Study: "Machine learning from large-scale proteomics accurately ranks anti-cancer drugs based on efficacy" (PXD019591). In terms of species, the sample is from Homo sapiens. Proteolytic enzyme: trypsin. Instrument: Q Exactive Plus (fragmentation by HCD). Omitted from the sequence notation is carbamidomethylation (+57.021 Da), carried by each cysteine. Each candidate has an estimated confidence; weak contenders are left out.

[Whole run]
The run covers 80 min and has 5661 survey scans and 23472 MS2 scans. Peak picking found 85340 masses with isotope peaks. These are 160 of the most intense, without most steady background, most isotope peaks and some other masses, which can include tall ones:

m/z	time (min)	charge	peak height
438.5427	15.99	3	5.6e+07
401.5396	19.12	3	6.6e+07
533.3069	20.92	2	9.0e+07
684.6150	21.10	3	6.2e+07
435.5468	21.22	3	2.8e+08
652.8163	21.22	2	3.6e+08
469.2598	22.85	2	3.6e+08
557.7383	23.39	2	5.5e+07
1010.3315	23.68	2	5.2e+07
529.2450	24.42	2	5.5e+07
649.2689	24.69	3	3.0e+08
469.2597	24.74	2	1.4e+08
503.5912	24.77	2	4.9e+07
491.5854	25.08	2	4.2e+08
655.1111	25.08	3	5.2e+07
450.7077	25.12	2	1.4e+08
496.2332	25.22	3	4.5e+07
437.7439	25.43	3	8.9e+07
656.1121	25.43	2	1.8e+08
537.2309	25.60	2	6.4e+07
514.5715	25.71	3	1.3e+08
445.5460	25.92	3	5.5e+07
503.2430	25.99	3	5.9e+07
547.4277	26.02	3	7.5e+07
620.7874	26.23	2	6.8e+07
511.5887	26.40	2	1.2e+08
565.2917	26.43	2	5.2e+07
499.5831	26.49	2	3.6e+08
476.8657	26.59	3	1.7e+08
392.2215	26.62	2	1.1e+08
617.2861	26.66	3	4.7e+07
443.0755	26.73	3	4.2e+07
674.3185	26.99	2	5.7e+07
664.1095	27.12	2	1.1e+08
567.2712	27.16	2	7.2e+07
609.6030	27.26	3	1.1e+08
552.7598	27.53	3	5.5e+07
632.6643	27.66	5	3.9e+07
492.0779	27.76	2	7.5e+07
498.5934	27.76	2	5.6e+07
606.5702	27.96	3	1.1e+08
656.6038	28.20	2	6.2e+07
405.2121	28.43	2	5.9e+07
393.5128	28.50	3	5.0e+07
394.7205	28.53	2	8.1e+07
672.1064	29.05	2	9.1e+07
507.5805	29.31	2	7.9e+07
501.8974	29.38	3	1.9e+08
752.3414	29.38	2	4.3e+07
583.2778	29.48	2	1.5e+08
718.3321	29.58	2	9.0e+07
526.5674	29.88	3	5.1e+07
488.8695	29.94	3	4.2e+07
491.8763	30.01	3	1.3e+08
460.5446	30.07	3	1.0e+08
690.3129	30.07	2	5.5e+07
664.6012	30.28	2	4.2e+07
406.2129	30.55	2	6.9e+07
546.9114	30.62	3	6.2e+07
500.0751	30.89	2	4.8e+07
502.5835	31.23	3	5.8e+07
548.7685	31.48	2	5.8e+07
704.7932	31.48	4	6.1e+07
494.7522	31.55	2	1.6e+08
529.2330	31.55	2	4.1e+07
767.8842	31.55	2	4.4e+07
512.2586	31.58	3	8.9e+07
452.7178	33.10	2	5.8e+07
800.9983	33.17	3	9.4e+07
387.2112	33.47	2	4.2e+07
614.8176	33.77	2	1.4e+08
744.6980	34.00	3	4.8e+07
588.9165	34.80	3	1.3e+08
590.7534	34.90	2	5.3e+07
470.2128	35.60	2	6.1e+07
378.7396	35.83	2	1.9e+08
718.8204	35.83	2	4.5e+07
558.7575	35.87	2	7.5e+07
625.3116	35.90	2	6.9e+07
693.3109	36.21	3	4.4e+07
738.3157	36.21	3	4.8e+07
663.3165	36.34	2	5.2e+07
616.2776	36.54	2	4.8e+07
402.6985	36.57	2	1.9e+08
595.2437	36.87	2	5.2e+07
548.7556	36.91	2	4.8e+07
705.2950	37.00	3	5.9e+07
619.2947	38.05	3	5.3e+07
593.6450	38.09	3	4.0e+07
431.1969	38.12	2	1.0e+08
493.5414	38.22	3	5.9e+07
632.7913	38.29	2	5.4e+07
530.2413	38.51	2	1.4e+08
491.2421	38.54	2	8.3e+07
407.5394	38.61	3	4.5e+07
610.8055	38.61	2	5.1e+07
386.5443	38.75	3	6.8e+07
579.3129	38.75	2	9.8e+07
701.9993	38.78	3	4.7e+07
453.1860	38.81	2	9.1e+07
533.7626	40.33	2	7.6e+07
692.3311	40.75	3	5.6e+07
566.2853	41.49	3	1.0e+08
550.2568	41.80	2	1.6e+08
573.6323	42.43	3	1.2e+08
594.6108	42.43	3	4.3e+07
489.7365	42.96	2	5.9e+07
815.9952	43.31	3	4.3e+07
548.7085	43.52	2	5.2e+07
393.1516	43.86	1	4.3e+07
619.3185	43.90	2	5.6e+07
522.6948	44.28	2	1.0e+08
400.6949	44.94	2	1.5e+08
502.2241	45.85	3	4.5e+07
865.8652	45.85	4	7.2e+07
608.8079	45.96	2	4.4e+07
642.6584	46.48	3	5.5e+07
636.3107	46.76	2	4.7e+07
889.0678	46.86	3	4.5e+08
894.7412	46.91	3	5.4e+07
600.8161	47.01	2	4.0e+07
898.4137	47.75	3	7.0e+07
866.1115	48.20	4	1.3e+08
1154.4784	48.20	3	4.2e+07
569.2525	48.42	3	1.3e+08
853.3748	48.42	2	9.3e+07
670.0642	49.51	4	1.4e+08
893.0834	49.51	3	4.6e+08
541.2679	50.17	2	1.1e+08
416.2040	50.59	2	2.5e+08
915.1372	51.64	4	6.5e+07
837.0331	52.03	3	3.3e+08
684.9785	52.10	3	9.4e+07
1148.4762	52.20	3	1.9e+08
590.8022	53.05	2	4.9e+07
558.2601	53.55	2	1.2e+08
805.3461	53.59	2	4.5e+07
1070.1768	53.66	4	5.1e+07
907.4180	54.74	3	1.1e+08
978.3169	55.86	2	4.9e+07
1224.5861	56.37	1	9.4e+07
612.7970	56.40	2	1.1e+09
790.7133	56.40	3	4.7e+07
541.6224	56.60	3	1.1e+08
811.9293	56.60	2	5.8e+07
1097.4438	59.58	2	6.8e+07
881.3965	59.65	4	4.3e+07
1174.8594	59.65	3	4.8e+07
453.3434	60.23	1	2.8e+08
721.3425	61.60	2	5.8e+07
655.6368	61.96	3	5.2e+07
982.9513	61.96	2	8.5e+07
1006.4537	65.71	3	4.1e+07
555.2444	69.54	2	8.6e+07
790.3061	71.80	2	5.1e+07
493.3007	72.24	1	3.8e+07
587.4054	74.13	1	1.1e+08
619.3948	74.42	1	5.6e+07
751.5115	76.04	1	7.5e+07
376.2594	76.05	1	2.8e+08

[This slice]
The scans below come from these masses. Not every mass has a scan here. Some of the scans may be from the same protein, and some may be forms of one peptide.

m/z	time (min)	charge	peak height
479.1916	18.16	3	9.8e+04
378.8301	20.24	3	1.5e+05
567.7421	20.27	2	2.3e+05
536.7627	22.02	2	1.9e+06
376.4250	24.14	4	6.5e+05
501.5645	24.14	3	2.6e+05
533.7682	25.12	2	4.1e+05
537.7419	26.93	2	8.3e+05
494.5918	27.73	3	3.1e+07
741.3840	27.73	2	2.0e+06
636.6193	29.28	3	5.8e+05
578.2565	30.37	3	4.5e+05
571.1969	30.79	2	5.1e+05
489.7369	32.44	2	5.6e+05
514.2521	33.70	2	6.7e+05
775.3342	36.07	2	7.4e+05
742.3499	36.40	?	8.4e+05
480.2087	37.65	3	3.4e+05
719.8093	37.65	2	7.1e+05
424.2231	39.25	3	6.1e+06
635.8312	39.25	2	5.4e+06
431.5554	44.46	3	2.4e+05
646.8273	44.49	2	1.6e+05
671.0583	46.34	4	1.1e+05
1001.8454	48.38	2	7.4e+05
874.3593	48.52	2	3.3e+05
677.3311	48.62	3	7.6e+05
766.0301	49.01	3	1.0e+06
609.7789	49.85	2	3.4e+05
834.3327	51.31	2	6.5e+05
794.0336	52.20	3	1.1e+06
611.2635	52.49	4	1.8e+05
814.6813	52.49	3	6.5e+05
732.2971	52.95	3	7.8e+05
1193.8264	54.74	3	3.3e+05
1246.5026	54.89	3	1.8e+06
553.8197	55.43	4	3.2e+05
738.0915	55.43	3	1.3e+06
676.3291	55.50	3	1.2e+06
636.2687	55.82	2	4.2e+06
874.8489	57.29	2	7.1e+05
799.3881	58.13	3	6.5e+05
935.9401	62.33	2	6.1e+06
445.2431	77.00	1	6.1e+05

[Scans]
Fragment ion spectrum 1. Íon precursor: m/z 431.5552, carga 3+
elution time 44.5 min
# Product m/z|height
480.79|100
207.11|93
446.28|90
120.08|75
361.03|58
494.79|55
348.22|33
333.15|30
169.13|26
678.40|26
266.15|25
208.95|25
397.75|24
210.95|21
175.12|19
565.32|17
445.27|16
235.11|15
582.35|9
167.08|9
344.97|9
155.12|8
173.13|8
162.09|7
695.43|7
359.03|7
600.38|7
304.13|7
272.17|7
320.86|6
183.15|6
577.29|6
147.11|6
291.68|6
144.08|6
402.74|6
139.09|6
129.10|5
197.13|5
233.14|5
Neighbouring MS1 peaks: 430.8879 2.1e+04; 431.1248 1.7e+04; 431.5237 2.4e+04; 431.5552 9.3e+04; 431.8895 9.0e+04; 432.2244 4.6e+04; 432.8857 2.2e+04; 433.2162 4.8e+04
Interpretation: SFS(ph)PVLGPRPR
How sure: 99%
From: Palmitoyltransferase ZDHHC8 (ZDHHC8, Q9ULC8)
Peak assignments: 480.79 y9-H3PO4++ | 207.11 a2 | 446.28 y8++ | 120.08 F immonium | 348.22 y6++ | 169.13 int. PV-CO | 678.40 y6-NH3 | 397.75 y7++ | 175.12 y1 | 565.32 y5-NH3 | 235.11 b2 | 582.35 y5 | 695.43 y6 | 304.13 b3-H3PO4 | 272.17 y2 | 291.68 y5++ | 197.13 int. PV

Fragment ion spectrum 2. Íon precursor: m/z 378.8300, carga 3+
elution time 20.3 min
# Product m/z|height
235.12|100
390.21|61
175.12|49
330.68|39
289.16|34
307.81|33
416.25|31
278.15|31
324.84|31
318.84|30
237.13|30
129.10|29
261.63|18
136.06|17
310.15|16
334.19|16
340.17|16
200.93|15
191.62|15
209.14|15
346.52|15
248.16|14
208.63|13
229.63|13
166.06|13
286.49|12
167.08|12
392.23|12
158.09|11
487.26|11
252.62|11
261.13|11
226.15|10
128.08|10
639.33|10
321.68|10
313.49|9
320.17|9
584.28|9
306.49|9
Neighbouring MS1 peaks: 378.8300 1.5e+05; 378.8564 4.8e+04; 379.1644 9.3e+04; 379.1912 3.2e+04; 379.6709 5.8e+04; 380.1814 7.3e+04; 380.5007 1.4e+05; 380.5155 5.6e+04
Interpretation: PHVM(ox)S(ph)PTNR
How sure: 99%
From: Arginine-glutamic acid dipeptide repeats protein (RERE, Q9P2R6)
Peak assignments: 235.12 b2 | 390.21 y3 | 175.12 y1 | 289.16 y2 | 334.19 b3 | 158.09 y1-NH3 | 487.26 y4

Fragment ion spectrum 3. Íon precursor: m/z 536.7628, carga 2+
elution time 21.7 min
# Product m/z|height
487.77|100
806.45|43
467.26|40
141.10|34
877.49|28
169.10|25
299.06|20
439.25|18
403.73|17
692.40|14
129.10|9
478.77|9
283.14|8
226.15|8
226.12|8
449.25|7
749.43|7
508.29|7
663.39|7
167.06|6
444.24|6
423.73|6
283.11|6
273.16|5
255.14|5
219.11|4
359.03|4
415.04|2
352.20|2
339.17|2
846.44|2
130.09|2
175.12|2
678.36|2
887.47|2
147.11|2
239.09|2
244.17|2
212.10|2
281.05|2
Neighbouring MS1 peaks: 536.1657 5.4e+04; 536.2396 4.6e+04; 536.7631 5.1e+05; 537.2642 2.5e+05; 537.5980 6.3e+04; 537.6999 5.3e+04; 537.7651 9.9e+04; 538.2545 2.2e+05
Interpretation: PAGGPKPPS(ph)GK
How sure: 99%
From: T-complex protein 1 subunit theta (CCT8, P50990)
Peak assignments: 487.77 prec-H3PO4++ | 806.45 y9-H3PO4 | 467.26 y5-H3PO4 | 141.10 a2 | 877.49 y10-H3PO4 | 169.10 b2 | 439.25 y10-H3PO4++ | 403.73 y9-H3PO4++ | 692.40 y7-H3PO4 | 129.10 y1-H2O | 283.14 b4 | 226.15 int. PK | 226.12 b3 | 749.43 y8-H3PO4 | 508.29 b6 | 273.16 y3-H3PO4 | 255.14 a4 | 130.09 y1-NH3 | 147.11 y1 | 212.10 int. GGP

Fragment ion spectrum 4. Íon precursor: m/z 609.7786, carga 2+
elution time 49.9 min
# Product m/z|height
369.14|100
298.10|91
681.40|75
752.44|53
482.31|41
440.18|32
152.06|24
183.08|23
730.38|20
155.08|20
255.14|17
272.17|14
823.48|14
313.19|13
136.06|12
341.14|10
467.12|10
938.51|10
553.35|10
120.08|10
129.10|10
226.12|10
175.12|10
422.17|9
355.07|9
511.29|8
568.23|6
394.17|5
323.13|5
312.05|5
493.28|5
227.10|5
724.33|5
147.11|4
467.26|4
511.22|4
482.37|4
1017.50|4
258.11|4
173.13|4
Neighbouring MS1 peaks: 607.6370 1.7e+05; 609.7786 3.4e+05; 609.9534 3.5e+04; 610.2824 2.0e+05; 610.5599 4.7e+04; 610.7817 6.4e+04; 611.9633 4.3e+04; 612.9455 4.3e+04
Interpretation: (ac)-S(ph)ADAAAGAPLPR
How sure: 99%
From: Na(+)/H(+) exchange regulatory cofactor NHE-RF1 (NHERF1, O14745)
Peak assignments: 369.14 b4-H3PO4 | 298.10 b3-H3PO4 | 681.40 y7 | 752.44 y8 | 482.31 y4 | 440.18 b5-H3PO4 | 183.08 b2-H3PO4 | 255.14 y2-NH3 | 272.17 y2 | 823.48 y9 | 467.12 b4 | 938.51 y10 | 553.35 y5 | 226.12 int. GAP | 175.12 y1 | 568.23 b7-H3PO4 | 511.22 b6-H3PO4 | 258.11 int. ADA

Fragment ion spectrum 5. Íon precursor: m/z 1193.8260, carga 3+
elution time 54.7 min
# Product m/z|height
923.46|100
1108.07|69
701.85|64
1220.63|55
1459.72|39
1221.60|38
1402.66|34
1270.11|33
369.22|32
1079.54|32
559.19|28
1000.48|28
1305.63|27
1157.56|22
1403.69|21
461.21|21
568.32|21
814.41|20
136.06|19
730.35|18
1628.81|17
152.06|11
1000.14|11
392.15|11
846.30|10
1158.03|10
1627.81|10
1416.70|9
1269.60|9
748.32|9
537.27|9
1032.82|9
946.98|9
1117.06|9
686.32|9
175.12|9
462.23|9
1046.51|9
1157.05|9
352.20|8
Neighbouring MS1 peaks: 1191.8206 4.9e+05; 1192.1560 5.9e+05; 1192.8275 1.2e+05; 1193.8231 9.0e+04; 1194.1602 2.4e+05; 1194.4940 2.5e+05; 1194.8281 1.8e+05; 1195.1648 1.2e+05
Interpretation: GTEPS(ph)PGGT(ph)PQPS(ph)RPVS(ph)PAGPPEGVPEEAQPPR
How sure: 60%
Lower-ranked matches: GT(ph)EPS(ph)PGGTPQPS(ph)RPVS(ph)PAGPPEGVPEEAQPPR (15%); GT(ph)EPSPGGT(ph)PQPS(ph)RPVS(ph)PAGPPEGVPEEAQPPR (5%)
From: B-cell CLL/lymphoma 7 protein family member C (BCL7C, Q8WUZ0)
Peak assignments (top candidate): 923.46 y8 | 701.85 y13++ | 1459.72 y14 | 369.22 y3 | 1079.54 y10 | 1305.63 y12 | 1157.56 y22-H3PO4++ isotope | 568.32 y5 | 814.41 y16++ | 730.35 y14++ | 1628.81 y16 isotope | 846.30 b9-H3PO4 | 1627.81 y16 | 1269.60 y24-H3PO4++ | 946.98 y19-H3PO4++ | 175.12 y1 | 462.23 y8++ | 1157.05 y22-H3PO4++ | 352.20 y3-NH3

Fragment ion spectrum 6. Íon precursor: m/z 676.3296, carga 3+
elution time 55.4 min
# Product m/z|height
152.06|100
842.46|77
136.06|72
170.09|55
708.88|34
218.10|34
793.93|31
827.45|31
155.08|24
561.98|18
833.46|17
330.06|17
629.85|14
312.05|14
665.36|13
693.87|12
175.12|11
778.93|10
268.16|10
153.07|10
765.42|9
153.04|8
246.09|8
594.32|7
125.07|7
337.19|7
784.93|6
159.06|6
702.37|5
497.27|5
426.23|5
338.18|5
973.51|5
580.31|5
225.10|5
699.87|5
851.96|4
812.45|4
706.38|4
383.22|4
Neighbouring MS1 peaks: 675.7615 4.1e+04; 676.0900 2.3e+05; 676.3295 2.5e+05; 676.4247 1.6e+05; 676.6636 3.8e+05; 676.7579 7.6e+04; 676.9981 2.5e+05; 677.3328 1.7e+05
Interpretation: NMPGLSAATLASLGGTS(ph)SRR
How sure: 25%
Lower-ranked matches: NMPGLSAATLAS(ph)LGGTSSRR (25%); NMPGLSAATLASLGGTSS(ph)RR (20%); NMPGLSAATLASLGGT(ph)SSRR (15%)
From: Leucine-rich repeat flightless-interacting protein 1 (LRRFIP1, Q32MZ4)
Peak assignments (top candidate): 842.46 y18-H3PO4++ | 708.88 y15-H3PO4++ | 218.10 a2 | 793.93 y17-H3PO4++ | 629.85 y13-H3PO4++ | 665.36 y14-H3PO4++ | 175.12 y1 | 268.16 int. PGL | 765.42 y16-H3PO4++ | 246.09 b2 | 594.32 y12-H3PO4++ | 702.37 y7-H3PO4 | 497.27 int. PGLSAA | 426.23 int. PGLSA | 973.51 y10-H3PO4

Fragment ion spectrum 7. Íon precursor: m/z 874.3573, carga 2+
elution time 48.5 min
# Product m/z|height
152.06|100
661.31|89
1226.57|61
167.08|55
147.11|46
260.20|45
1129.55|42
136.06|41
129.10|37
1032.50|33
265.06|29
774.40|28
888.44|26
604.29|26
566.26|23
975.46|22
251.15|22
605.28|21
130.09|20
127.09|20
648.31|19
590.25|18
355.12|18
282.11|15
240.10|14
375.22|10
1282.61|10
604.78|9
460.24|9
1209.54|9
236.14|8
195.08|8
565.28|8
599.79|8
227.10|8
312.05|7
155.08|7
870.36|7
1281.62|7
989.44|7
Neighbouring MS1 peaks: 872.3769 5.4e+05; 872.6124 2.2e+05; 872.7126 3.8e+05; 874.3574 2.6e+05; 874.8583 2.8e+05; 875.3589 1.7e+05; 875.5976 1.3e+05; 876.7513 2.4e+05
Interpretation: (pyro)-QQDPS(ph)PGSNLGGGDDLK
How sure: 90%
From: Isoform 2 of Core-binding factor subunit beta (CBFB, Q13951-2)
Peak assignments: 661.31 y7 | 147.11 y1 | 260.20 y2 | 1129.55 y12 | 129.10 y1-H2O | 1032.50 y11 | 265.06 int. PS(ph) | 774.40 y8 | 888.44 y9 | 604.29 y6 | 975.46 y10 | 130.09 y1-NH3 | 127.09 int. PG-CO | 648.31 y14-H3PO4++ | 355.12 b3 | 240.10 b2 | 375.22 y3 | 565.28 y12++ | 599.79 y13-H3PO4++ | 155.08 int. PG | 989.44 b10-H3PO4

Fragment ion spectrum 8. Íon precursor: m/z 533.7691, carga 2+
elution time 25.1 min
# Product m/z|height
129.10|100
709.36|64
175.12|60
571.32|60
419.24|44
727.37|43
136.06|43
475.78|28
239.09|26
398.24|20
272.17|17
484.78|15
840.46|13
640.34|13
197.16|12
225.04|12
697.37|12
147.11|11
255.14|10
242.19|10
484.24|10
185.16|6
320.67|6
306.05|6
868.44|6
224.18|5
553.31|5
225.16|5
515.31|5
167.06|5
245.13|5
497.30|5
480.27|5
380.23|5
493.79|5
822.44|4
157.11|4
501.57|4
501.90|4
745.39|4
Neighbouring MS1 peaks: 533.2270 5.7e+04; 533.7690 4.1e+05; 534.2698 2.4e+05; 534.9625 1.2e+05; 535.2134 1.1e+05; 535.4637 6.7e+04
Interpretation: KLSS(ph)PTTPR
How sure: 98%
From: Unconventional myosin-XVIIIb (MYO18B, Q8IUG5)
Peak assignments: 175.12 y1 | 571.32 y5 | 727.37 y7-H3PO4 | 398.24 b4-H3PO4 | 272.17 y2 | 484.78 prec-H3PO4++ | 840.46 y8-H3PO4 | 640.34 y6-H3PO4 | 255.14 y2-NH3 | 242.19 b2 | 320.67 y6-H3PO4++ | 224.18 b2-H2O | 553.31 y5-H2O | 225.16 b2-NH3 | 157.11 y1-H2O

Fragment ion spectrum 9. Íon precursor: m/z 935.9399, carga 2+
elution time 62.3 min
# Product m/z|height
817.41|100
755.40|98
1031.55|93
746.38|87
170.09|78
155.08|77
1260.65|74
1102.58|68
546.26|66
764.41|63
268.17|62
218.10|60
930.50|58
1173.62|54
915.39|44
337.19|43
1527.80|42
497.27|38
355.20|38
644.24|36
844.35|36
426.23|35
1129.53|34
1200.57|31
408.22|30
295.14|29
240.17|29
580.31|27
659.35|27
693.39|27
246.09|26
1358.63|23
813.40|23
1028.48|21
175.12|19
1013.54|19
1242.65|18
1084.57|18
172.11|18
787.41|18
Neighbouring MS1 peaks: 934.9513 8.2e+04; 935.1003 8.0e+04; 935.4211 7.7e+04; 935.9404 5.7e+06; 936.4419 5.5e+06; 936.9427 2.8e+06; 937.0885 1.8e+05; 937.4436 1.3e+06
Interpretation: NMPGLSAATLASLGGTSS(ph)R
How sure: 45%
Lower-ranked matches: NMPGLSAATLASLGGTS(ph)SR (35%); NMPGLSAATLASLGGT(ph)SSR (20%)
From: Leucine-rich repeat flightless-interacting protein 1 (LRRFIP1, Q32MZ4)
Peak assignments (top candidate): 817.41 y9-H3PO4 | 1031.55 y11-H3PO4 | 746.38 y8-H3PO4 | 155.08 int. PG | 1260.65 y14-H3PO4 | 1102.58 y12-H3PO4 | 546.26 y6-H3PO4 | 764.41 y17-H3PO4++ | 268.17 int. PGL | 218.10 a2 | 930.50 y10-H3PO4 | 1173.62 y13-H3PO4 | 915.39 y9 | 1527.80 y17-H3PO4 | 497.27 int. PGLSAA | 355.20 int. PGLS | 644.24 y6 | 844.35 y8 | 426.23 int. PGLSA | 1129.53 y11 | 1200.57 y12 | 659.35 y7-H3PO4 | 246.09 b2 | 1358.63 y14 | 813.40 y17++ | 1028.48 y10 | 175.12 y1

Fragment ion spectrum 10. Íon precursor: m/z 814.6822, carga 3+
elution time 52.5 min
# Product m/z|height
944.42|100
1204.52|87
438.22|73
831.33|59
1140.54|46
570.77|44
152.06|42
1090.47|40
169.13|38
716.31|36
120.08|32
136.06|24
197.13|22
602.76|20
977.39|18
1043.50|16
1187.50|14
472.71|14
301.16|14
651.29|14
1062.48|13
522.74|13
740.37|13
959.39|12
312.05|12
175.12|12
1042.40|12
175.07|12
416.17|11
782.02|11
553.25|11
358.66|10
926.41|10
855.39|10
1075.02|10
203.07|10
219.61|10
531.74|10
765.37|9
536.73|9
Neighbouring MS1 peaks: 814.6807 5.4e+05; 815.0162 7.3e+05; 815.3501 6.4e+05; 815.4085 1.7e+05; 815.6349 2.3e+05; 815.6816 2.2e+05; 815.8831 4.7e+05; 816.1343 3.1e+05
Interpretation: DSFDDRGPSLNPVLDYDHGS(ph)R
How sure: 99%
From: Matrin-3 (MATR3, P43243)
Peak assignments: 944.42 y8-H3PO4 | 1204.52 b11 | 438.22 y4-H3PO4 | 831.33 y7-H3PO4 | 1140.54 y10-H3PO4 | 570.77 y10-H3PO4++ | 1090.47 b10 | 169.13 int. PV-CO | 716.31 y6-H3PO4 | 120.08 F immonium | 197.13 int. PV | 602.76 b11++ | 977.39 b9 | 1187.50 b11-NH3 | 472.71 y8-H3PO4++ | 301.16 y3-H3PO4 | 651.29 b12++ | 1062.48 a10 | 959.39 b9-H2O | 175.12 y1 | 1042.40 y8 | 175.07 a2 | 416.17 y7-H3PO4++ | 782.02 prec-H3PO4+++ | 553.25 y5-H3PO4 | 358.66 y6-H3PO4++ | 203.07 b2 | 219.61 y4-H3PO4++ | 536.73 b10-H2O++

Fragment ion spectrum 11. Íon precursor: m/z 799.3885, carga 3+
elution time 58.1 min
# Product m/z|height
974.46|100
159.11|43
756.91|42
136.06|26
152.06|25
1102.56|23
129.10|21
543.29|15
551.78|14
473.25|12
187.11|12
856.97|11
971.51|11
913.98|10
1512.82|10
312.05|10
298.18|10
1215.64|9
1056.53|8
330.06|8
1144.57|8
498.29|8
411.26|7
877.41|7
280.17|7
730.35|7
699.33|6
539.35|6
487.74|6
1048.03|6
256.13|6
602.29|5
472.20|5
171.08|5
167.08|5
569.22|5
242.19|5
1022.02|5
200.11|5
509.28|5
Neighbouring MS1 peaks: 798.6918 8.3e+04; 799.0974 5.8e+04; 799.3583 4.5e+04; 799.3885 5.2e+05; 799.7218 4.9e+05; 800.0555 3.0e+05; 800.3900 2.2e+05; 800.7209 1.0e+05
Interpretation: SVS(ph)TDNLSPSLLKPFQEGPSGR
How sure: 90%
From: Rho GTPase-activating protein 9 (ARHGAP9, Q9BRR9)
Peak assignments: 974.46 y9 | 159.11 a2 | 756.91 y14++ | 1102.56 y10 | 551.78 y10++ | 473.25 y5 | 187.11 b2 | 856.97 y16++ | 971.51 y18++ | 913.98 y17++ | 1512.82 y14 | 298.18 int. LSP | 1215.64 y11 | 1056.53 y20-H3PO4++ | 411.26 int. PSLL | 877.41 y8 | 280.17 int. LSP-H2O | 730.35 y7 | 699.33 b7-H3PO4 | 539.35 int. PSLLK | 487.74 y9++ | 256.13 b3-H3PO4 | 602.29 y6 | 472.20 b5-H3PO4 | 242.19 int. LK | 1022.02 y19++

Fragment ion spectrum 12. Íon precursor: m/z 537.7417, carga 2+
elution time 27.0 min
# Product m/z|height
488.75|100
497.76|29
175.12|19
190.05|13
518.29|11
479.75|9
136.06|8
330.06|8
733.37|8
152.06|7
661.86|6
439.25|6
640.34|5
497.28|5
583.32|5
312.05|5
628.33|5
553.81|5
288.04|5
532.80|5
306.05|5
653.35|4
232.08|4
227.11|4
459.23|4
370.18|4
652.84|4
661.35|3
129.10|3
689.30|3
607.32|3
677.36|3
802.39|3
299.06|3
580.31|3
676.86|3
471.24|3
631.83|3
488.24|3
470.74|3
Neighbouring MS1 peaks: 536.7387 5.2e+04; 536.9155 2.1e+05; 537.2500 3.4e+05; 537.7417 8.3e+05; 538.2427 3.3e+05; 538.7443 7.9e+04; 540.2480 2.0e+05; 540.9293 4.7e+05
Interpretation: SRGS(ph)MSTLR
How sure: 90%
From: Arginine-glutamic acid dipeptide repeats protein (RERE, Q9P2R6)
Peak assignments: 488.75 prec-H3PO4++ | 175.12 y1 | 733.37 y7-H3PO4 | 227.11 b2-NH3 | 370.18 b4-H3PO4 | 689.30 b7-H3PO4 | 607.32 y5 | 802.39 b8-H3PO4

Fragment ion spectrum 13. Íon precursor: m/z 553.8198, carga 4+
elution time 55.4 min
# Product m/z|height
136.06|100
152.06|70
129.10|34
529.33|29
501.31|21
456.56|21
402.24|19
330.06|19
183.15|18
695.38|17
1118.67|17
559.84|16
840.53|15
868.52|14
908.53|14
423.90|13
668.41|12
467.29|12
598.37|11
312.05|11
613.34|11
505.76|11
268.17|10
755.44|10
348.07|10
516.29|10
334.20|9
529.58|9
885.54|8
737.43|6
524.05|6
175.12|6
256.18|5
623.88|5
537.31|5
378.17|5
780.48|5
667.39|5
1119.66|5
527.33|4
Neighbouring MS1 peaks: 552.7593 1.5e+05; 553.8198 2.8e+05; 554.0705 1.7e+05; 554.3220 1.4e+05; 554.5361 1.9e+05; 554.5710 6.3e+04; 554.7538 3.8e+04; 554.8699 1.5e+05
Interpretation: RVPTTLSIKPLGAIS(ph)PVLNR
How sure: 99%
From: PDZ domain-containing protein 8 (PDZD8, Q8NEN9)
Peak assignments: 529.33 prec-H3PO4++++ | 501.31 y4 | 402.24 y3 | 1118.67 y11-H3PO4 | 559.84 y11-H3PO4++ | 840.53 a8 | 868.52 b8 | 908.53 y9-H3PO4 | 668.41 b6 | 598.37 y5 | 268.17 int. PLG | 755.44 b7 | 334.20 y6-H3PO4++ | 529.58 prec-H3PO4++++ isotope | 737.43 b7-H2O | 175.12 y1 | 256.18 b2 | 623.88 b12-NH3++ | 537.31 b5-H2O | 780.48 y7-H3PO4

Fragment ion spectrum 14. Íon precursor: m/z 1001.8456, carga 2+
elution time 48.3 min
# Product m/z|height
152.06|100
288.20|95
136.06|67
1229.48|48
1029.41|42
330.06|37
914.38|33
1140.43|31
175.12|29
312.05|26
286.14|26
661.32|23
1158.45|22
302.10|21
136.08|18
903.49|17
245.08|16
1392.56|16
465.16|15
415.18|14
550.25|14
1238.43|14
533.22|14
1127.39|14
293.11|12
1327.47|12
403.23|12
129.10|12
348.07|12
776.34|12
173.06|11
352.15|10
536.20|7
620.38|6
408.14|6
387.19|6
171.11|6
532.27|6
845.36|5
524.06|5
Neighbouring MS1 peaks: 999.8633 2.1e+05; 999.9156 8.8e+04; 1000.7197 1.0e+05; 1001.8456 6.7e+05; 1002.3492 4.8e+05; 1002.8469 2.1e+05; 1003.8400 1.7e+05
Interpretation: IGDEYAEDS(ph)S(ph)DEEDIR
How sure: 99%
From: Ribosome biogenesis protein BOP1 (BOP1, Q14137)
Peak assignments: 288.20 y2 | 175.12 y1 | 286.14 b3 | 661.32 y5 | 302.10 int. GDE | 136.08 Y immonium | 465.16 int. GDEY | 415.18 b4 | 1127.39 y9-H3PO4 | 1327.47 y11-H3PO4 | 403.23 y3 | 776.34 y6 | 408.14 int. DEY | 387.19 a4 | 171.11 b2 | 532.27 y4 | 845.36 y7-H3PO4

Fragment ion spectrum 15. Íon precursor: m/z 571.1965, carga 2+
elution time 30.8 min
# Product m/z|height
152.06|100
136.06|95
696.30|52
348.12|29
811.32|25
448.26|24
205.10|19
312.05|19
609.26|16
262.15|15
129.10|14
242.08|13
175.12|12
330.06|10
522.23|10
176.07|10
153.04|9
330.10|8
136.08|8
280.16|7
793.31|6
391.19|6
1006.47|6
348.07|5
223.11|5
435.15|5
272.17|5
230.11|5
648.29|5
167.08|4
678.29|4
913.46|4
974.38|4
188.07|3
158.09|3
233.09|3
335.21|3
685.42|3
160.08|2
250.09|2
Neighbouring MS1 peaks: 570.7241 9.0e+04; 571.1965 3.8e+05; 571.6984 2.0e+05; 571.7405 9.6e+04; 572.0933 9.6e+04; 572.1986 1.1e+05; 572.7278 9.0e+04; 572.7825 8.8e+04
Interpretation: S(ph)YDSSMESR
How sure: 99%
From: Pre-mRNA-splicing factor CWC22 homolog (CWC22, Q9HCG8)
Peak assignments: 696.30 y6 | 348.12 b3-H3PO4 | 811.32 y7 | 609.26 y5 | 262.15 y2 | 175.12 y1 | 522.23 y4 | 136.08 Y immonium | 793.31 y7-H2O | 391.19 y3 | 435.15 b4-H3PO4 | 678.29 y6-H2O | 974.38 y8 | 158.09 y1-NH3 | 233.09 b2-H3PO4

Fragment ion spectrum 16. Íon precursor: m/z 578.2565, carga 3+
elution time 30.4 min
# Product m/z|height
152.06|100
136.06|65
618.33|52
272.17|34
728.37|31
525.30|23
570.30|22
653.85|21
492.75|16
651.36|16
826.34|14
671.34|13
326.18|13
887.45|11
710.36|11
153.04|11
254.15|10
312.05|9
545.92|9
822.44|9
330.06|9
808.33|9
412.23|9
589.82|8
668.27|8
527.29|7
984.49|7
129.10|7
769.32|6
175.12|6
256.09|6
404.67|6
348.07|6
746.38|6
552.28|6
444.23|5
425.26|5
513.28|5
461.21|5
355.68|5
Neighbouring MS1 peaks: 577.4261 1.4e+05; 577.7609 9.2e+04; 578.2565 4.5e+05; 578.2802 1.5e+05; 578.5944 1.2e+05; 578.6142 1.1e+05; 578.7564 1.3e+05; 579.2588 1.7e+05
Interpretation: S(ph)GSDAGEARPPTPASPR
How sure: 50%
Lower-ranked matches: SGS(ph)DAGEARPPTPASPR (40%)
From: Signal-induced proliferation-associated protein 1 (SIPA1, Q96FS4)
Peak assignments (top candidate): 618.33 y12++ | 272.17 y2 | 525.30 y10++ | 653.85 y13++ | 822.44 y8 | 412.23 y4-H2O | 589.82 y11++ | 527.29 y5 | 175.12 y1

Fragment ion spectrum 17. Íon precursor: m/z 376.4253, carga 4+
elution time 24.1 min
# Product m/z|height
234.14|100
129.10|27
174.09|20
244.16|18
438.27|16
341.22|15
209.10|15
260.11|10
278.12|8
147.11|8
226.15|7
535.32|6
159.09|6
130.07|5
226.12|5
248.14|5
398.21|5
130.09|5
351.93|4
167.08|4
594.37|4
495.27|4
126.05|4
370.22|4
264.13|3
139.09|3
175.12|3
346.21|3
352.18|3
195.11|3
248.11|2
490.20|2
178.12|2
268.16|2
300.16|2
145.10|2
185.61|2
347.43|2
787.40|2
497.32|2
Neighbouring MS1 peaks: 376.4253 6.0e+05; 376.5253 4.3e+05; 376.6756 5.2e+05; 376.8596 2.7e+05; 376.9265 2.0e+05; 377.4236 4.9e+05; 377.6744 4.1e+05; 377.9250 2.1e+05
Interpretation: HAS(ph)PDKWNDKPK
How sure: 99%
From: Chromosome alignment-maintaining phosphoprotein 1 (CHAMP1, Q96JM3)
Peak assignments: 129.10 y1-H2O | 244.16 y2 | 209.10 b2 | 278.12 b3-H3PO4 | 147.11 y1 | 226.15 y2-H2O | 159.09 W immonium | 130.09 y1-NH3 | 351.93 prec-H3PO4++++ | 352.18 prec-H3PO4++++ isotope | 490.20 b5-H3PO4 | 178.12 y3-NH3++ | 787.40 y6

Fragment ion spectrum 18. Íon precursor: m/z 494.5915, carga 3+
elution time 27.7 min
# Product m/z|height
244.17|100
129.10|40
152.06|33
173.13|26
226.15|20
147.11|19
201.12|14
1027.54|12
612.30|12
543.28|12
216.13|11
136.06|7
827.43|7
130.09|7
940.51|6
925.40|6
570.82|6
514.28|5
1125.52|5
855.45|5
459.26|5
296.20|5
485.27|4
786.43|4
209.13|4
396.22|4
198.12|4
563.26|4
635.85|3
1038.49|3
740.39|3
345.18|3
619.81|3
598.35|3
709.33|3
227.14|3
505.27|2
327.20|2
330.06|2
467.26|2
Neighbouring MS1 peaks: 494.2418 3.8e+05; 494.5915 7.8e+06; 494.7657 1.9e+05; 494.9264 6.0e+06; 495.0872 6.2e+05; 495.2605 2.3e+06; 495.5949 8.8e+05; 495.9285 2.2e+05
Interpretation: ISLSKS(ph)PTKTDPK
How sure: 95%
From: DBIRD complex subunit ZNF326 (ZNF326, Q5BKZ1)
Peak assignments: 244.17 y2 | 129.10 y1-H2O | 173.13 a2 | 226.15 y2-H2O | 147.11 y1 | 201.12 b2 | 543.28 int. PTKTD | 216.13 int. SK | 130.09 y1-NH3 | 570.82 b11-H3PO4++ | 855.45 y8-H3PO4 | 296.20 b3-H2O | 786.43 y7 | 198.12 int. SK-H2O | 635.85 y12-H3PO4++ | 345.18 int. KTD | 619.81 b11++ | 598.35 b6-H3PO4 | 227.14 y2-NH3 | 327.20 int. PTK

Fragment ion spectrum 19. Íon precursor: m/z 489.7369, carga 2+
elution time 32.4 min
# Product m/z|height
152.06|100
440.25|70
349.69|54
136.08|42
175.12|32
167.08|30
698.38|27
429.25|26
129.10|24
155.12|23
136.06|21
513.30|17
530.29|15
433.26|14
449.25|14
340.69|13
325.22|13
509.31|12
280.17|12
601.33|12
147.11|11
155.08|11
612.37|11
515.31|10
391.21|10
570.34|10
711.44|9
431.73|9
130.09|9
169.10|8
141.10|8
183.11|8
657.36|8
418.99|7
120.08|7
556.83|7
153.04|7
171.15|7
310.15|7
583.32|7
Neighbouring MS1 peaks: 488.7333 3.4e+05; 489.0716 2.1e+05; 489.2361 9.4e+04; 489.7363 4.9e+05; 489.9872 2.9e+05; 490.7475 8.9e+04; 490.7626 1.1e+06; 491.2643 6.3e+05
Interpretation: S(ph)LPATPQGK
How sure: 99%
From: Chromatin assembly factor 1 subunit A (CHAF1A, Q13111)
Peak assignments: 349.69 y7++ | 698.38 y7 | 429.25 y4 | 129.10 y1-H2O | 530.29 y5 | 340.69 y7-H2O++ | 280.17 b3-H3PO4 | 601.33 y6 | 147.11 y1 | 130.09 y1-NH3 | 183.11 b2-H3PO4 | 583.32 y6-H2O

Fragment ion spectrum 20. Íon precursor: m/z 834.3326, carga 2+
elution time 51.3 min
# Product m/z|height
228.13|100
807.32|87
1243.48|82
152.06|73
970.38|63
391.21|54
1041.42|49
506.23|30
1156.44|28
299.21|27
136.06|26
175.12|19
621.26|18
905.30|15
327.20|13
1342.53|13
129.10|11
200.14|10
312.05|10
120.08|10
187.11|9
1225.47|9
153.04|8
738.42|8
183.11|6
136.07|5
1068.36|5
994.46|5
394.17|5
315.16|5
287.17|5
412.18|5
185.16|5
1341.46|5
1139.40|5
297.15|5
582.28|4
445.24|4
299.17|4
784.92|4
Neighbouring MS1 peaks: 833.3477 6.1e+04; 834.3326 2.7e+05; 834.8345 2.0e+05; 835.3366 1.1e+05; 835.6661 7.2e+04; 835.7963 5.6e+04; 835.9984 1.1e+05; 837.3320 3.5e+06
Interpretation: GGLVSDAYGEDDFS(ph)R
How sure: 99%
From: SAP30-binding protein (SAP30BP, Q9UHR5)
Peak assignments: 228.13 b3 | 807.32 y7-H3PO4 | 1243.48 y11-H3PO4 | 970.38 y8-H3PO4 | 391.21 y3-H3PO4 | 1041.42 y9-H3PO4 | 506.23 y4-H3PO4 | 1156.44 y10-H3PO4 | 299.21 a4 | 175.12 y1 | 621.26 y5-H3PO4 | 905.30 y7 | 327.20 b4 | 200.14 a3 | 120.08 F immonium | 187.11 int. VS | 136.07 Y immonium | 1068.36 y8 | 1341.46 y11 | 1139.40 y9 | 582.28 b7-H2O

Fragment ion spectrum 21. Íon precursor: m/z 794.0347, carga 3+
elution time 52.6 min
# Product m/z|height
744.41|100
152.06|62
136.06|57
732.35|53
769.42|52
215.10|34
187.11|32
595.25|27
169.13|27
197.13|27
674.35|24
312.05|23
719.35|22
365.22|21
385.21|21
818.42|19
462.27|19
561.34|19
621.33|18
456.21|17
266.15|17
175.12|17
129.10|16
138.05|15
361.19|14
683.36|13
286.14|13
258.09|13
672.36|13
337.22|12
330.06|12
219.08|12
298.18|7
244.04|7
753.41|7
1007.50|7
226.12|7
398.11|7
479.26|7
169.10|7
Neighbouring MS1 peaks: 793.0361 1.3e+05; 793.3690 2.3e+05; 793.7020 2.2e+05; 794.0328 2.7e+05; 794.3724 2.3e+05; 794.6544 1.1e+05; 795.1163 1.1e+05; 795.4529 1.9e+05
Interpretation: VPPAPVPCPPPS(ph)PGPSAVPSS(ph)PK selected as M+1
How sure: 35%
Lower-ranked matches: VPPAPVPCPPPS(ph)PGPSAVPS(ph)SPK selected as M+1 (10%); VPPAPVPCPPPSPGPS(ph)AVPSS(ph)PK selected as M+1 (10%)
From: BAG family molecular chaperone regulator 3 (BAG3, O95817), if the peptide is right
Peak assignments (top candidate): 732.35 y15-H3PO4++ | 595.25 y5 | 169.13 a2 | 197.13 b2 | 365.22 b4 | 818.42 b8 | 462.27 b5 | 561.34 b6 | 266.15 int. PPA | 129.10 y1-H2O | 337.22 a4

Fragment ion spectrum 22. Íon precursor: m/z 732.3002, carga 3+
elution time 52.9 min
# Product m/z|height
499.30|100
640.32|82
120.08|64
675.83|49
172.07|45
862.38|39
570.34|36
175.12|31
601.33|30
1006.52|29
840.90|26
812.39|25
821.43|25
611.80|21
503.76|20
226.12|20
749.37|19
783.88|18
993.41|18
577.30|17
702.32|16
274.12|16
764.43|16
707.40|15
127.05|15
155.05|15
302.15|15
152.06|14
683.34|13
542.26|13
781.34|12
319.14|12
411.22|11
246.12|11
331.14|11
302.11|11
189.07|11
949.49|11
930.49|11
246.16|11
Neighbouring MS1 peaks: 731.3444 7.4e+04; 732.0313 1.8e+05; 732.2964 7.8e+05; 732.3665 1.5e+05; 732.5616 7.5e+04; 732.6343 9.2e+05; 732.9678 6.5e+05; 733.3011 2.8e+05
Interpretation: GNFGGS(ph)FAGS(ph)FGGAGGHAPGVAR
How sure: 99%
From: Heterogeneous nuclear ribonucleoprotein M (HNRNPM, P52272)
Peak assignments: 499.30 y5 | 640.32 y15-H3PO4++ | 120.08 F immonium | 675.83 y16-H3PO4++ | 172.07 b2 | 570.34 y6 | 175.12 y1 | 1006.52 y12 | 821.43 y9 | 611.80 y14-H3PO4++ | 503.76 y12++ | 226.12 int. APG | 749.37 y17-H3PO4++ | 577.30 y13++ | 707.40 y7 | 155.05 b2-NH3 | 319.14 b3 | 411.22 y9++ | 302.11 b3-NH3 | 949.49 y11 | 246.16 y2

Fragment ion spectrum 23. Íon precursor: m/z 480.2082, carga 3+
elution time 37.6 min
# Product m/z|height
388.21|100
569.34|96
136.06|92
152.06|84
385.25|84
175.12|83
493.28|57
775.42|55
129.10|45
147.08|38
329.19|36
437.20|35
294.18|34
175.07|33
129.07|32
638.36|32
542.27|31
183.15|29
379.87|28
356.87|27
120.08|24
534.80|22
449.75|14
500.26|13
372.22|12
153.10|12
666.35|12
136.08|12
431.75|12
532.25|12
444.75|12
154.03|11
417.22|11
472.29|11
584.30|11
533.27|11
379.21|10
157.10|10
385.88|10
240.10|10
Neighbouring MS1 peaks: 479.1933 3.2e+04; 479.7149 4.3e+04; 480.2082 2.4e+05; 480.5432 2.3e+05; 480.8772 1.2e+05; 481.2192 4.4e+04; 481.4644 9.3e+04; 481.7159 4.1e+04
Interpretation: SST(ph)PLHS(ph)PSPIR
How sure: 90%
Lower-ranked matches: S(ph)STPLHS(ph)PSPIR (5%)
From: BAG family molecular chaperone regulator 3 (BAG3, O95817)
Peak assignments (top candidate): 388.21 y7-H3PO4++ | 569.34 y5 | 385.25 y3 | 175.12 y1 | 493.28 y9-H3PO4++ | 775.42 y7-H3PO4 | 147.08 a2 | 437.20 y7++ | 175.07 b2 | 638.36 y6-H3PO4 | 542.27 y9++ | 444.75 y8-H3PO4++ | 472.29 y4 | 533.27 y9-H2O++

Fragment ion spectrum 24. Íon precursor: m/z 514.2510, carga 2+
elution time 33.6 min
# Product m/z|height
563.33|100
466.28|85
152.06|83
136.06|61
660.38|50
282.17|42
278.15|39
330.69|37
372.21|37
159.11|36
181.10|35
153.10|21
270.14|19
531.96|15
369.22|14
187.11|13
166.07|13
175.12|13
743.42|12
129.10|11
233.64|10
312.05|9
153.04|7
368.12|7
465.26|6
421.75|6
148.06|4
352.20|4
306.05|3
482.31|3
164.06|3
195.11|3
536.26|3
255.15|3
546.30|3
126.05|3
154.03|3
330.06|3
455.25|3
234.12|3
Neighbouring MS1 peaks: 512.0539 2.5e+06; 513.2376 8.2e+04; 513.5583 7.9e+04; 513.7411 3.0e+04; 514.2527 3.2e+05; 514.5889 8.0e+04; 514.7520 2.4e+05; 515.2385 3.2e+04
Interpretation: SVT(ph)PPPPPR
How sure: 99%
From: Serine/threonine-protein kinase LATS1 (LATS1, O95835)
Peak assignments: 563.33 y5 | 466.28 y4 | 660.38 y6 | 282.17 y5++ | 330.69 y6++ | 372.21 y7-H3PO4++ | 159.11 a2 | 270.14 b3-H3PO4 | 369.22 y3 | 187.11 b2 | 175.12 y1 | 743.42 y7-H3PO4 | 233.64 y4++ | 368.12 b3 | 465.26 prec-H3PO4++ | 421.75 y8-H3PO4++ | 352.20 y3-NH3 | 195.11 int. PP | 255.15 y2-NH3 | 546.30 y5-NH3

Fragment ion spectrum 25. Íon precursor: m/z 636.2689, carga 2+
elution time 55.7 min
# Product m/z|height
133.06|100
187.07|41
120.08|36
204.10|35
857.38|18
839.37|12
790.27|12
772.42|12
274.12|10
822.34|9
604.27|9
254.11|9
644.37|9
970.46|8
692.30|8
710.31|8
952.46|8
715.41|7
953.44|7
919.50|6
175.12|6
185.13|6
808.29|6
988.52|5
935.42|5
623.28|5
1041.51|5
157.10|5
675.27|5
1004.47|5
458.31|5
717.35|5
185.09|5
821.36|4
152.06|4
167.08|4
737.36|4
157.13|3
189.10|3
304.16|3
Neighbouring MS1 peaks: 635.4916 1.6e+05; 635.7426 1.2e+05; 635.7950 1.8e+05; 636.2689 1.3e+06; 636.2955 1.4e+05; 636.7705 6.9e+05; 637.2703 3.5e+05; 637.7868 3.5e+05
Interpretation: S(ph)PTGPSNSFLAN
How sure: 45%
Lower-ranked matches: SPTGPS(ph)NSFLAN (35%); SPT(ph)GPSNSFLAN (15%)
From: Splicing factor 45 (RBM17, Q96I25)
Peak assignments (top candidate): 133.06 y1 | 187.07 y2-NH3 | 120.08 F immonium | 204.10 y2 | 857.38 b9-H3PO4 | 790.27 b8-H2O | 970.46 b10-H3PO4 | 710.31 b8-H3PO4 | 185.13 int. LA | 808.29 b8 | 623.28 b7-H3PO4 | 1041.51 b11-H3PO4 | 157.10 int. PS-CO | 185.09 int. PS | 167.08 b2-H3PO4 | 157.13 int. LA-CO

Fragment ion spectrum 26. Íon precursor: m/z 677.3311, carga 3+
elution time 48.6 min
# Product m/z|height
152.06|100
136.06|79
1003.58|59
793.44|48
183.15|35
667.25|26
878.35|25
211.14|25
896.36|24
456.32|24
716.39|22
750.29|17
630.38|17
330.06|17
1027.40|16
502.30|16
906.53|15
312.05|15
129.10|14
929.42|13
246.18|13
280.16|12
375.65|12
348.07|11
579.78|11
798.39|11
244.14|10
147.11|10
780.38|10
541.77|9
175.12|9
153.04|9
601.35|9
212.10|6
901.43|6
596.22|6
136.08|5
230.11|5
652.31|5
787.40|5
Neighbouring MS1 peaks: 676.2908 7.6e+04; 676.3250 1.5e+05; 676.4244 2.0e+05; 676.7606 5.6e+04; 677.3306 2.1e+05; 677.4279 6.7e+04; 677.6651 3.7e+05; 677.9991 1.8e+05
Interpretation: RSS(ph)QGATQMPLYSSPIVK
How sure: 90%
Lower-ranked matches: RS(ph)SQGATQMPLYSSPIVK (10%)
From: Hormone-sensitive lipase (LIPE, Q05469)
Peak assignments (top candidate): 1003.58 y9 | 793.44 y7 | 183.15 int. PL-CO | 667.25 b6 | 878.35 b8-H2O | 211.14 int. PL | 896.36 b8 | 456.32 y4 | 750.29 b7-H2O | 630.38 y6 | 1027.40 b9 | 502.30 y9++ | 906.53 y8 | 129.10 y1-H2O | 929.42 b9-H3PO4 | 246.18 y2 | 375.65 b7-H2O++ | 798.39 b8-H3PO4 | 244.14 b2 | 147.11 y1 | 212.10 int. TQ-H2O | 596.22 b5 | 136.08 Y immonium | 230.11 int. TQ

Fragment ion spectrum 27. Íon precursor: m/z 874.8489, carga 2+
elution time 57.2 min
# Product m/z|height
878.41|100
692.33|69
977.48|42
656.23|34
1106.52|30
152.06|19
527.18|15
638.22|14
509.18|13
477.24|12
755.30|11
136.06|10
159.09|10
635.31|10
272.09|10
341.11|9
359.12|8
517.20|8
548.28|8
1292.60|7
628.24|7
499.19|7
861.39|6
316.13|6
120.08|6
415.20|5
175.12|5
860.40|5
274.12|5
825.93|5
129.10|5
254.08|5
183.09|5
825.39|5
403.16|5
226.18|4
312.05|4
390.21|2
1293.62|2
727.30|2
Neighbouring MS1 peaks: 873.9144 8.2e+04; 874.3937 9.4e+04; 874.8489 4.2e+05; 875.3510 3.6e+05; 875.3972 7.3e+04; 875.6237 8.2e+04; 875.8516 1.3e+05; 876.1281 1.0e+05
Interpretation: SS(ph)DSWEVWGSASTNR
How sure: 40%
Lower-ranked matches: S(ph)SDSWEVWGSASTNR (30%); SSDS(ph)WEVWGSASTNR (30%)
From: ADP-ribosylation factor GTPase-activating protein 1 (ARFGAP1, Q8N6T3)
Peak assignments (top candidate): 878.41 y8 | 692.33 y7 | 977.48 y9 | 1106.52 y10 | 477.24 y4 | 159.09 W immonium | 635.31 y6 | 272.09 b3-H3PO4 | 359.12 b4-H3PO4 | 548.28 y5 | 1292.60 y11 | 861.39 y8-NH3 | 316.13 int. WE | 415.20 int. WEV | 175.12 y1 | 860.40 y8-H2O | 274.12 int. SW | 403.16 int. SWE | 390.21 y3

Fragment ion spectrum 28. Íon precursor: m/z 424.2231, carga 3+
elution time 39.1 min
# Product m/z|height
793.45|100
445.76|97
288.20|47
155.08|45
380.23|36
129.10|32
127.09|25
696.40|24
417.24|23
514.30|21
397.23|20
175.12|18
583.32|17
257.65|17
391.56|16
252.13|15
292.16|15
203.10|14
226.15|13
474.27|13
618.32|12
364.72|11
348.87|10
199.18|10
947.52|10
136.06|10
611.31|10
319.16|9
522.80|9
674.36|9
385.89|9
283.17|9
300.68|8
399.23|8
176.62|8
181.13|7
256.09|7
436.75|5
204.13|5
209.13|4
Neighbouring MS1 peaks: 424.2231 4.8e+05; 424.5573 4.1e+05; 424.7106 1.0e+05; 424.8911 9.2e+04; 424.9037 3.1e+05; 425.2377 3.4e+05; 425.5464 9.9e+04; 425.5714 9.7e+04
Interpretation: KPGPPLS(ph)PEIR
How sure: 99%
From: Chromosome alignment-maintaining phosphoprotein 1 (CHAMP1, Q96JM3)
Peak assignments: 793.45 y7-H3PO4 | 445.76 y8-H3PO4++ | 288.20 y2 | 155.08 int. PG | 380.23 b4 | 127.09 int. PG-CO | 696.40 y6-H3PO4 | 417.24 y3 | 514.30 y4 | 397.23 y7-H3PO4++ | 175.12 y1 | 583.32 y5-H3PO4 | 257.65 y4++ | 391.56 prec-H3PO4+++ | 252.13 int. PGP | 292.16 y5-H3PO4++ | 226.15 b2 | 474.27 y9-H3PO4++ | 947.52 y9-H3PO4 | 522.80 y10-H3PO4++ | 283.17 b3 | 399.23 y3-H2O | 209.13 y3++

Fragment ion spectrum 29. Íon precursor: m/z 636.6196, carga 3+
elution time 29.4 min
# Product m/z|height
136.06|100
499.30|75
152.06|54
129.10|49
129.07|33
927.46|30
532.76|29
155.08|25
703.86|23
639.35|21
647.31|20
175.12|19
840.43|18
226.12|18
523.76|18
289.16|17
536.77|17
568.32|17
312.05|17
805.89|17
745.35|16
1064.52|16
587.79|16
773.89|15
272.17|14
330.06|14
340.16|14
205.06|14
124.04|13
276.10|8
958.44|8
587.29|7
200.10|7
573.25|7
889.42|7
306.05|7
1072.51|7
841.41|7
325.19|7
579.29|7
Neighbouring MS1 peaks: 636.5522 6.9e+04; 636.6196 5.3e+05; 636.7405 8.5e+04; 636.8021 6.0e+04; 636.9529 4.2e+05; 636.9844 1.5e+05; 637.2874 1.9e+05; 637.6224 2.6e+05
Interpretation: AGAGM(ox)ITQHSSNAS(ph)PINR
How sure: 99%
From: SAFB-like transcription modulator (SLTM, Q9NWH9)
Peak assignments: 499.30 y4 | 129.07 b2 | 927.46 y9-H3PO4 | 532.76 y10-H3PO4++ | 703.86 y13-H3PO4++ | 639.35 y6-H3PO4 | 647.31 y12-H3PO4++ | 175.12 y1 | 840.43 y8-H3PO4 | 289.16 y2 | 568.32 y5-H3PO4 | 805.89 y15-H3PO4++ | 1064.52 y10-H3PO4 | 340.16 b5-CH4SO | 205.06 int. GM(ox) | 276.10 int. AGM(ox) | 200.10 b3 | 841.41 y16-H3PO4++ | 325.19 int. PIN

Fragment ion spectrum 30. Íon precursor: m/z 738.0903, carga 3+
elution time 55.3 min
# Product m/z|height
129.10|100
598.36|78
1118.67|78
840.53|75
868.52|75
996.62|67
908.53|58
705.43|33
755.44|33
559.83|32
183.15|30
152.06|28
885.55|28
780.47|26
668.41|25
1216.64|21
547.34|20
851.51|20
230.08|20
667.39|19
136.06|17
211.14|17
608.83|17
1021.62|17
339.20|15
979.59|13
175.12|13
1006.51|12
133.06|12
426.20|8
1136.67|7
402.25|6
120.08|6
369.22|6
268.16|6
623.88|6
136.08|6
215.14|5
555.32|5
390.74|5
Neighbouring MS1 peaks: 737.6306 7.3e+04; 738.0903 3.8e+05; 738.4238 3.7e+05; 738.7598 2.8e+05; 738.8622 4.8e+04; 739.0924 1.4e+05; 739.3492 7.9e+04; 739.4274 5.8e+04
Same neutral mass as scan 13, at another charge and at about the same time. Shared peaks include scan 13's b6, b7, b8, y1, y3 and y5.
Interpretation: RVPTTLSIKPLGAIS(ph)PVLNR
How sure: 99%
From: PDZ domain-containing protein 8 (PDZD8, Q8NEN9)
Peak assignments: 598.36 y5 | 1118.67 y11-H3PO4 | 840.53 a8 | 868.52 b8 | 996.62 b9 | 908.53 y9-H3PO4 | 705.43 prec-H3PO4+++ | 755.44 b7 | 559.83 y11-H3PO4++ | 183.15 int. PL-CO | 780.47 y7-H3PO4 | 668.41 b6 | 1216.64 y11 | 547.34 b10++ | 667.39 y6-H3PO4 | 211.14 int. PL | 608.83 y11++ | 1021.62 y10-H3PO4 | 339.20 int. PLGA | 979.59 b9-NH3 | 175.12 y1 | 1006.51 y9 | 402.25 y3 | 120.08 b2-NH3++ | 369.22 b7-H2O++ | 268.16 int. PLG | 623.88 b12-NH3++ | 215.14 int. TL | 555.32 b5 | 390.74 y7-H3PO4++

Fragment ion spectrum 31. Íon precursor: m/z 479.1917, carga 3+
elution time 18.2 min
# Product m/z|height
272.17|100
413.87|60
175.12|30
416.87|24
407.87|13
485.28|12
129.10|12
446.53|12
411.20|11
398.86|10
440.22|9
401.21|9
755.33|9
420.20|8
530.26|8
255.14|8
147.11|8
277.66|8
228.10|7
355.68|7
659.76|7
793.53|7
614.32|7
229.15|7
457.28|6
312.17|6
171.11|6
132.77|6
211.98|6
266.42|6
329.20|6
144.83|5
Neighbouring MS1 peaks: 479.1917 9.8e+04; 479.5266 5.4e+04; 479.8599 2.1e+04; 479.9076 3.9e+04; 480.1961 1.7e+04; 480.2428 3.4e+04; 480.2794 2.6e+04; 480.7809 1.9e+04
Interpretation: RKEAS(ph)SS(ph)EEPR
How sure: 50%
Lower-ranked matches: RKEAS(ph)S(ph)SEEPR (40%); RKEASS(ph)S(ph)EEPR (5%)
From: NK-tumor recognition protein (NKTR, P30414)
Peak assignments (top candidate): 272.17 y2 | 175.12 y1 | 485.28 b4 | 446.53 prec-H3PO4+++ | 401.21 y3 | 530.26 y4 | 255.14 y2-NH3 | 277.66 b5-H3PO4++

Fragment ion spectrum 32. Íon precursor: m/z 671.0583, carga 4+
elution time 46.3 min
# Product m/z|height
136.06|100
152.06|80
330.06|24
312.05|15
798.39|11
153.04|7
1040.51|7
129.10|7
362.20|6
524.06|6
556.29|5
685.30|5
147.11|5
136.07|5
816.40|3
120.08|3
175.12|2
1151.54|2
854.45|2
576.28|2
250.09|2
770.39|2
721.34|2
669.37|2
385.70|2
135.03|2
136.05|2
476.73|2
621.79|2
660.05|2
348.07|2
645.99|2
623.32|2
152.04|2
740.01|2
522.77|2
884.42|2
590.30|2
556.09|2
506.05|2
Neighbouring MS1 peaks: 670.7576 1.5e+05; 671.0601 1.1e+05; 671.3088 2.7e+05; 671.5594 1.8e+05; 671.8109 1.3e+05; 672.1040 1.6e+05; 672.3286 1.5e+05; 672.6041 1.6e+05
Interpretation: EGSGRFS(ph)LPGATCLQGEGQGHLSQK
How sure: 50%
Lower-ranked matches: EGS(ph)GRFSLPGATCLQGEGQGHLSQK (35%)
From: Gasdermin-D (GSDMD, P57764)
Peak assignments (top candidate): 798.39 y15-H2O++ | 1040.51 y10 | 129.10 y1-H2O | 362.20 y3 | 147.11 y1 | 816.40 b8-H3PO4 | 120.08 F immonium | 1151.54 y11-NH3 | 854.45 y8 | 576.28 y11-NH3++ | 721.34 y13++ | 669.37 y6 | 884.42 y17++

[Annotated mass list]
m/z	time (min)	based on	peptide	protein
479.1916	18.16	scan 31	RKEAS(ph)SS(ph)EEPR (site uncertain)	NKTR
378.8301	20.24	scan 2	PHVM(ox)S(ph)PTNR	RERE
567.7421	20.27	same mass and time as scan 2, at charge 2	PHVM(ox)S(ph)PTNR	RERE
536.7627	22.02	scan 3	PAGGPKPPS(ph)GK	CCT8
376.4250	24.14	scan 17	HAS(ph)PDKWNDKPK	CHAMP1
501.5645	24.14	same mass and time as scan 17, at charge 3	HAS(ph)PDKWNDKPK	CHAMP1
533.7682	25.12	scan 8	KLSS(ph)PTTPR	MYO18B
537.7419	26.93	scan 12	SRGS(ph)MSTLR	RERE
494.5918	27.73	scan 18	ISLSKS(ph)PTKTDPK	ZNF326
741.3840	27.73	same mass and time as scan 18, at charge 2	ISLSKS(ph)PTKTDPK	ZNF326
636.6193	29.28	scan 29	AGAGM(ox)ITQHSSNAS(ph)PINR	SLTM
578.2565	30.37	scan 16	S(ph)GSDAGEARPPTPASPR (site uncertain)	SIPA1
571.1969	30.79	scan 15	S(ph)YDSSMESR	CWC22
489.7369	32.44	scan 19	S(ph)LPATPQGK	CHAF1A
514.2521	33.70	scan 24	SVT(ph)PPPPPR	LATS1
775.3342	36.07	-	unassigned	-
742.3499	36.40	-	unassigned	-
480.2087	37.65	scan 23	SST(ph)PLHS(ph)PSPIR (site uncertain)	BAG3
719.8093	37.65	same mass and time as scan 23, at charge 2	SST(ph)PLHS(ph)PSPIR (site uncertain)	BAG3
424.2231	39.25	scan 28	KPGPPLS(ph)PEIR	CHAMP1
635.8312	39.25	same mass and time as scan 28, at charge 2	KPGPPLS(ph)PEIR	CHAMP1
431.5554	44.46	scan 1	SFS(ph)PVLGPRPR	ZDHHC8
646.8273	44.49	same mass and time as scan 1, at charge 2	SFS(ph)PVLGPRPR	ZDHHC8
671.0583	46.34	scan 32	EGSGRFS(ph)LPGATCLQGEGQGHLSQK (site uncertain)	GSDMD
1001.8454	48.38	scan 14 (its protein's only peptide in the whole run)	IGDEYAEDS(ph)S(ph)DEEDIR	BOP1 (rests on one peptide)
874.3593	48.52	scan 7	(pyro)-QQDPS(ph)PGSNLGGGDDLK	CBFB
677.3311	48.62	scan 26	RSS(ph)QGATQMPLYSSPIVK (site uncertain)	LIPE
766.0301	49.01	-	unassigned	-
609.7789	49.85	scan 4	(ac)-S(ph)ADAAAGAPLPR	NHERF1
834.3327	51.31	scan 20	GGLVSDAYGEDDFS(ph)R	SAP30BP
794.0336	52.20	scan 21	VPPAPVPCPPPS(ph)PGPSAVPSS(ph)PK selected as M+1 (only a guess)	BAG3, if the peptide is right
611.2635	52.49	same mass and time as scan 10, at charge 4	DSFDDRGPSLNPVLDYDHGS(ph)R	MATR3
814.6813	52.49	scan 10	DSFDDRGPSLNPVLDYDHGS(ph)R	MATR3
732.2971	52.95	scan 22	GNFGGS(ph)FAGS(ph)FGGAGGHAPGVAR	HNRNPM
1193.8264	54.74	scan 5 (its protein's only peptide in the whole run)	GTEPS(ph)PGGT(ph)PQPS(ph)RPVS(ph)PAGPPEGVPEEAQPPR (site uncertain)	BCL7C (rests on one peptide)
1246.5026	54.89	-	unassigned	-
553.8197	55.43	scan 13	RVPTTLSIKPLGAIS(ph)PVLNR	PDZD8
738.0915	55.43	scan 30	RVPTTLSIKPLGAIS(ph)PVLNR	PDZD8
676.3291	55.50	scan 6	NMPGLSAATLASLGGTS(ph)SRR (site uncertain)	LRRFIP1
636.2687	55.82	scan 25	S(ph)PTGPSNSFLAN (site uncertain)	RBM17
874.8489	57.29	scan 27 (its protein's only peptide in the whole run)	SS(ph)DSWEVWGSASTNR (site uncertain)	ARFGAP1 (rests on one peptide)
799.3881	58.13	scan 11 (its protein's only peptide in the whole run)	SVS(ph)TDNLSPSLLKPFQEGPSGR	ARHGAP9 (rests on one peptide)
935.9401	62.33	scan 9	NMPGLSAATLASLGGTSS(ph)R (site uncertain)	LRRFIP1
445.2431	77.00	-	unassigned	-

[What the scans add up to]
- Scans 2 and 12: 2 peptides of Arginine-glutamic acid dipeptide repeats protein (RERE, Q9P2R6). These scans cover residues 577-585 and 1262-1270 of its 1566 residues.
- Scans 6 and 9: 2 peptides of Leucine-rich repeat flightless-interacting protein 1 (LRRFIP1, Q32MZ4). These scans cover residues 99-118 of its 808 residues.
- Scans 17 and 28: 2 peptides of Chromosome alignment-maintaining phosphoprotein 1 (CHAMP1, Q96JM3). These scans cover residues 85-96 and 421-431 of its 812 residues.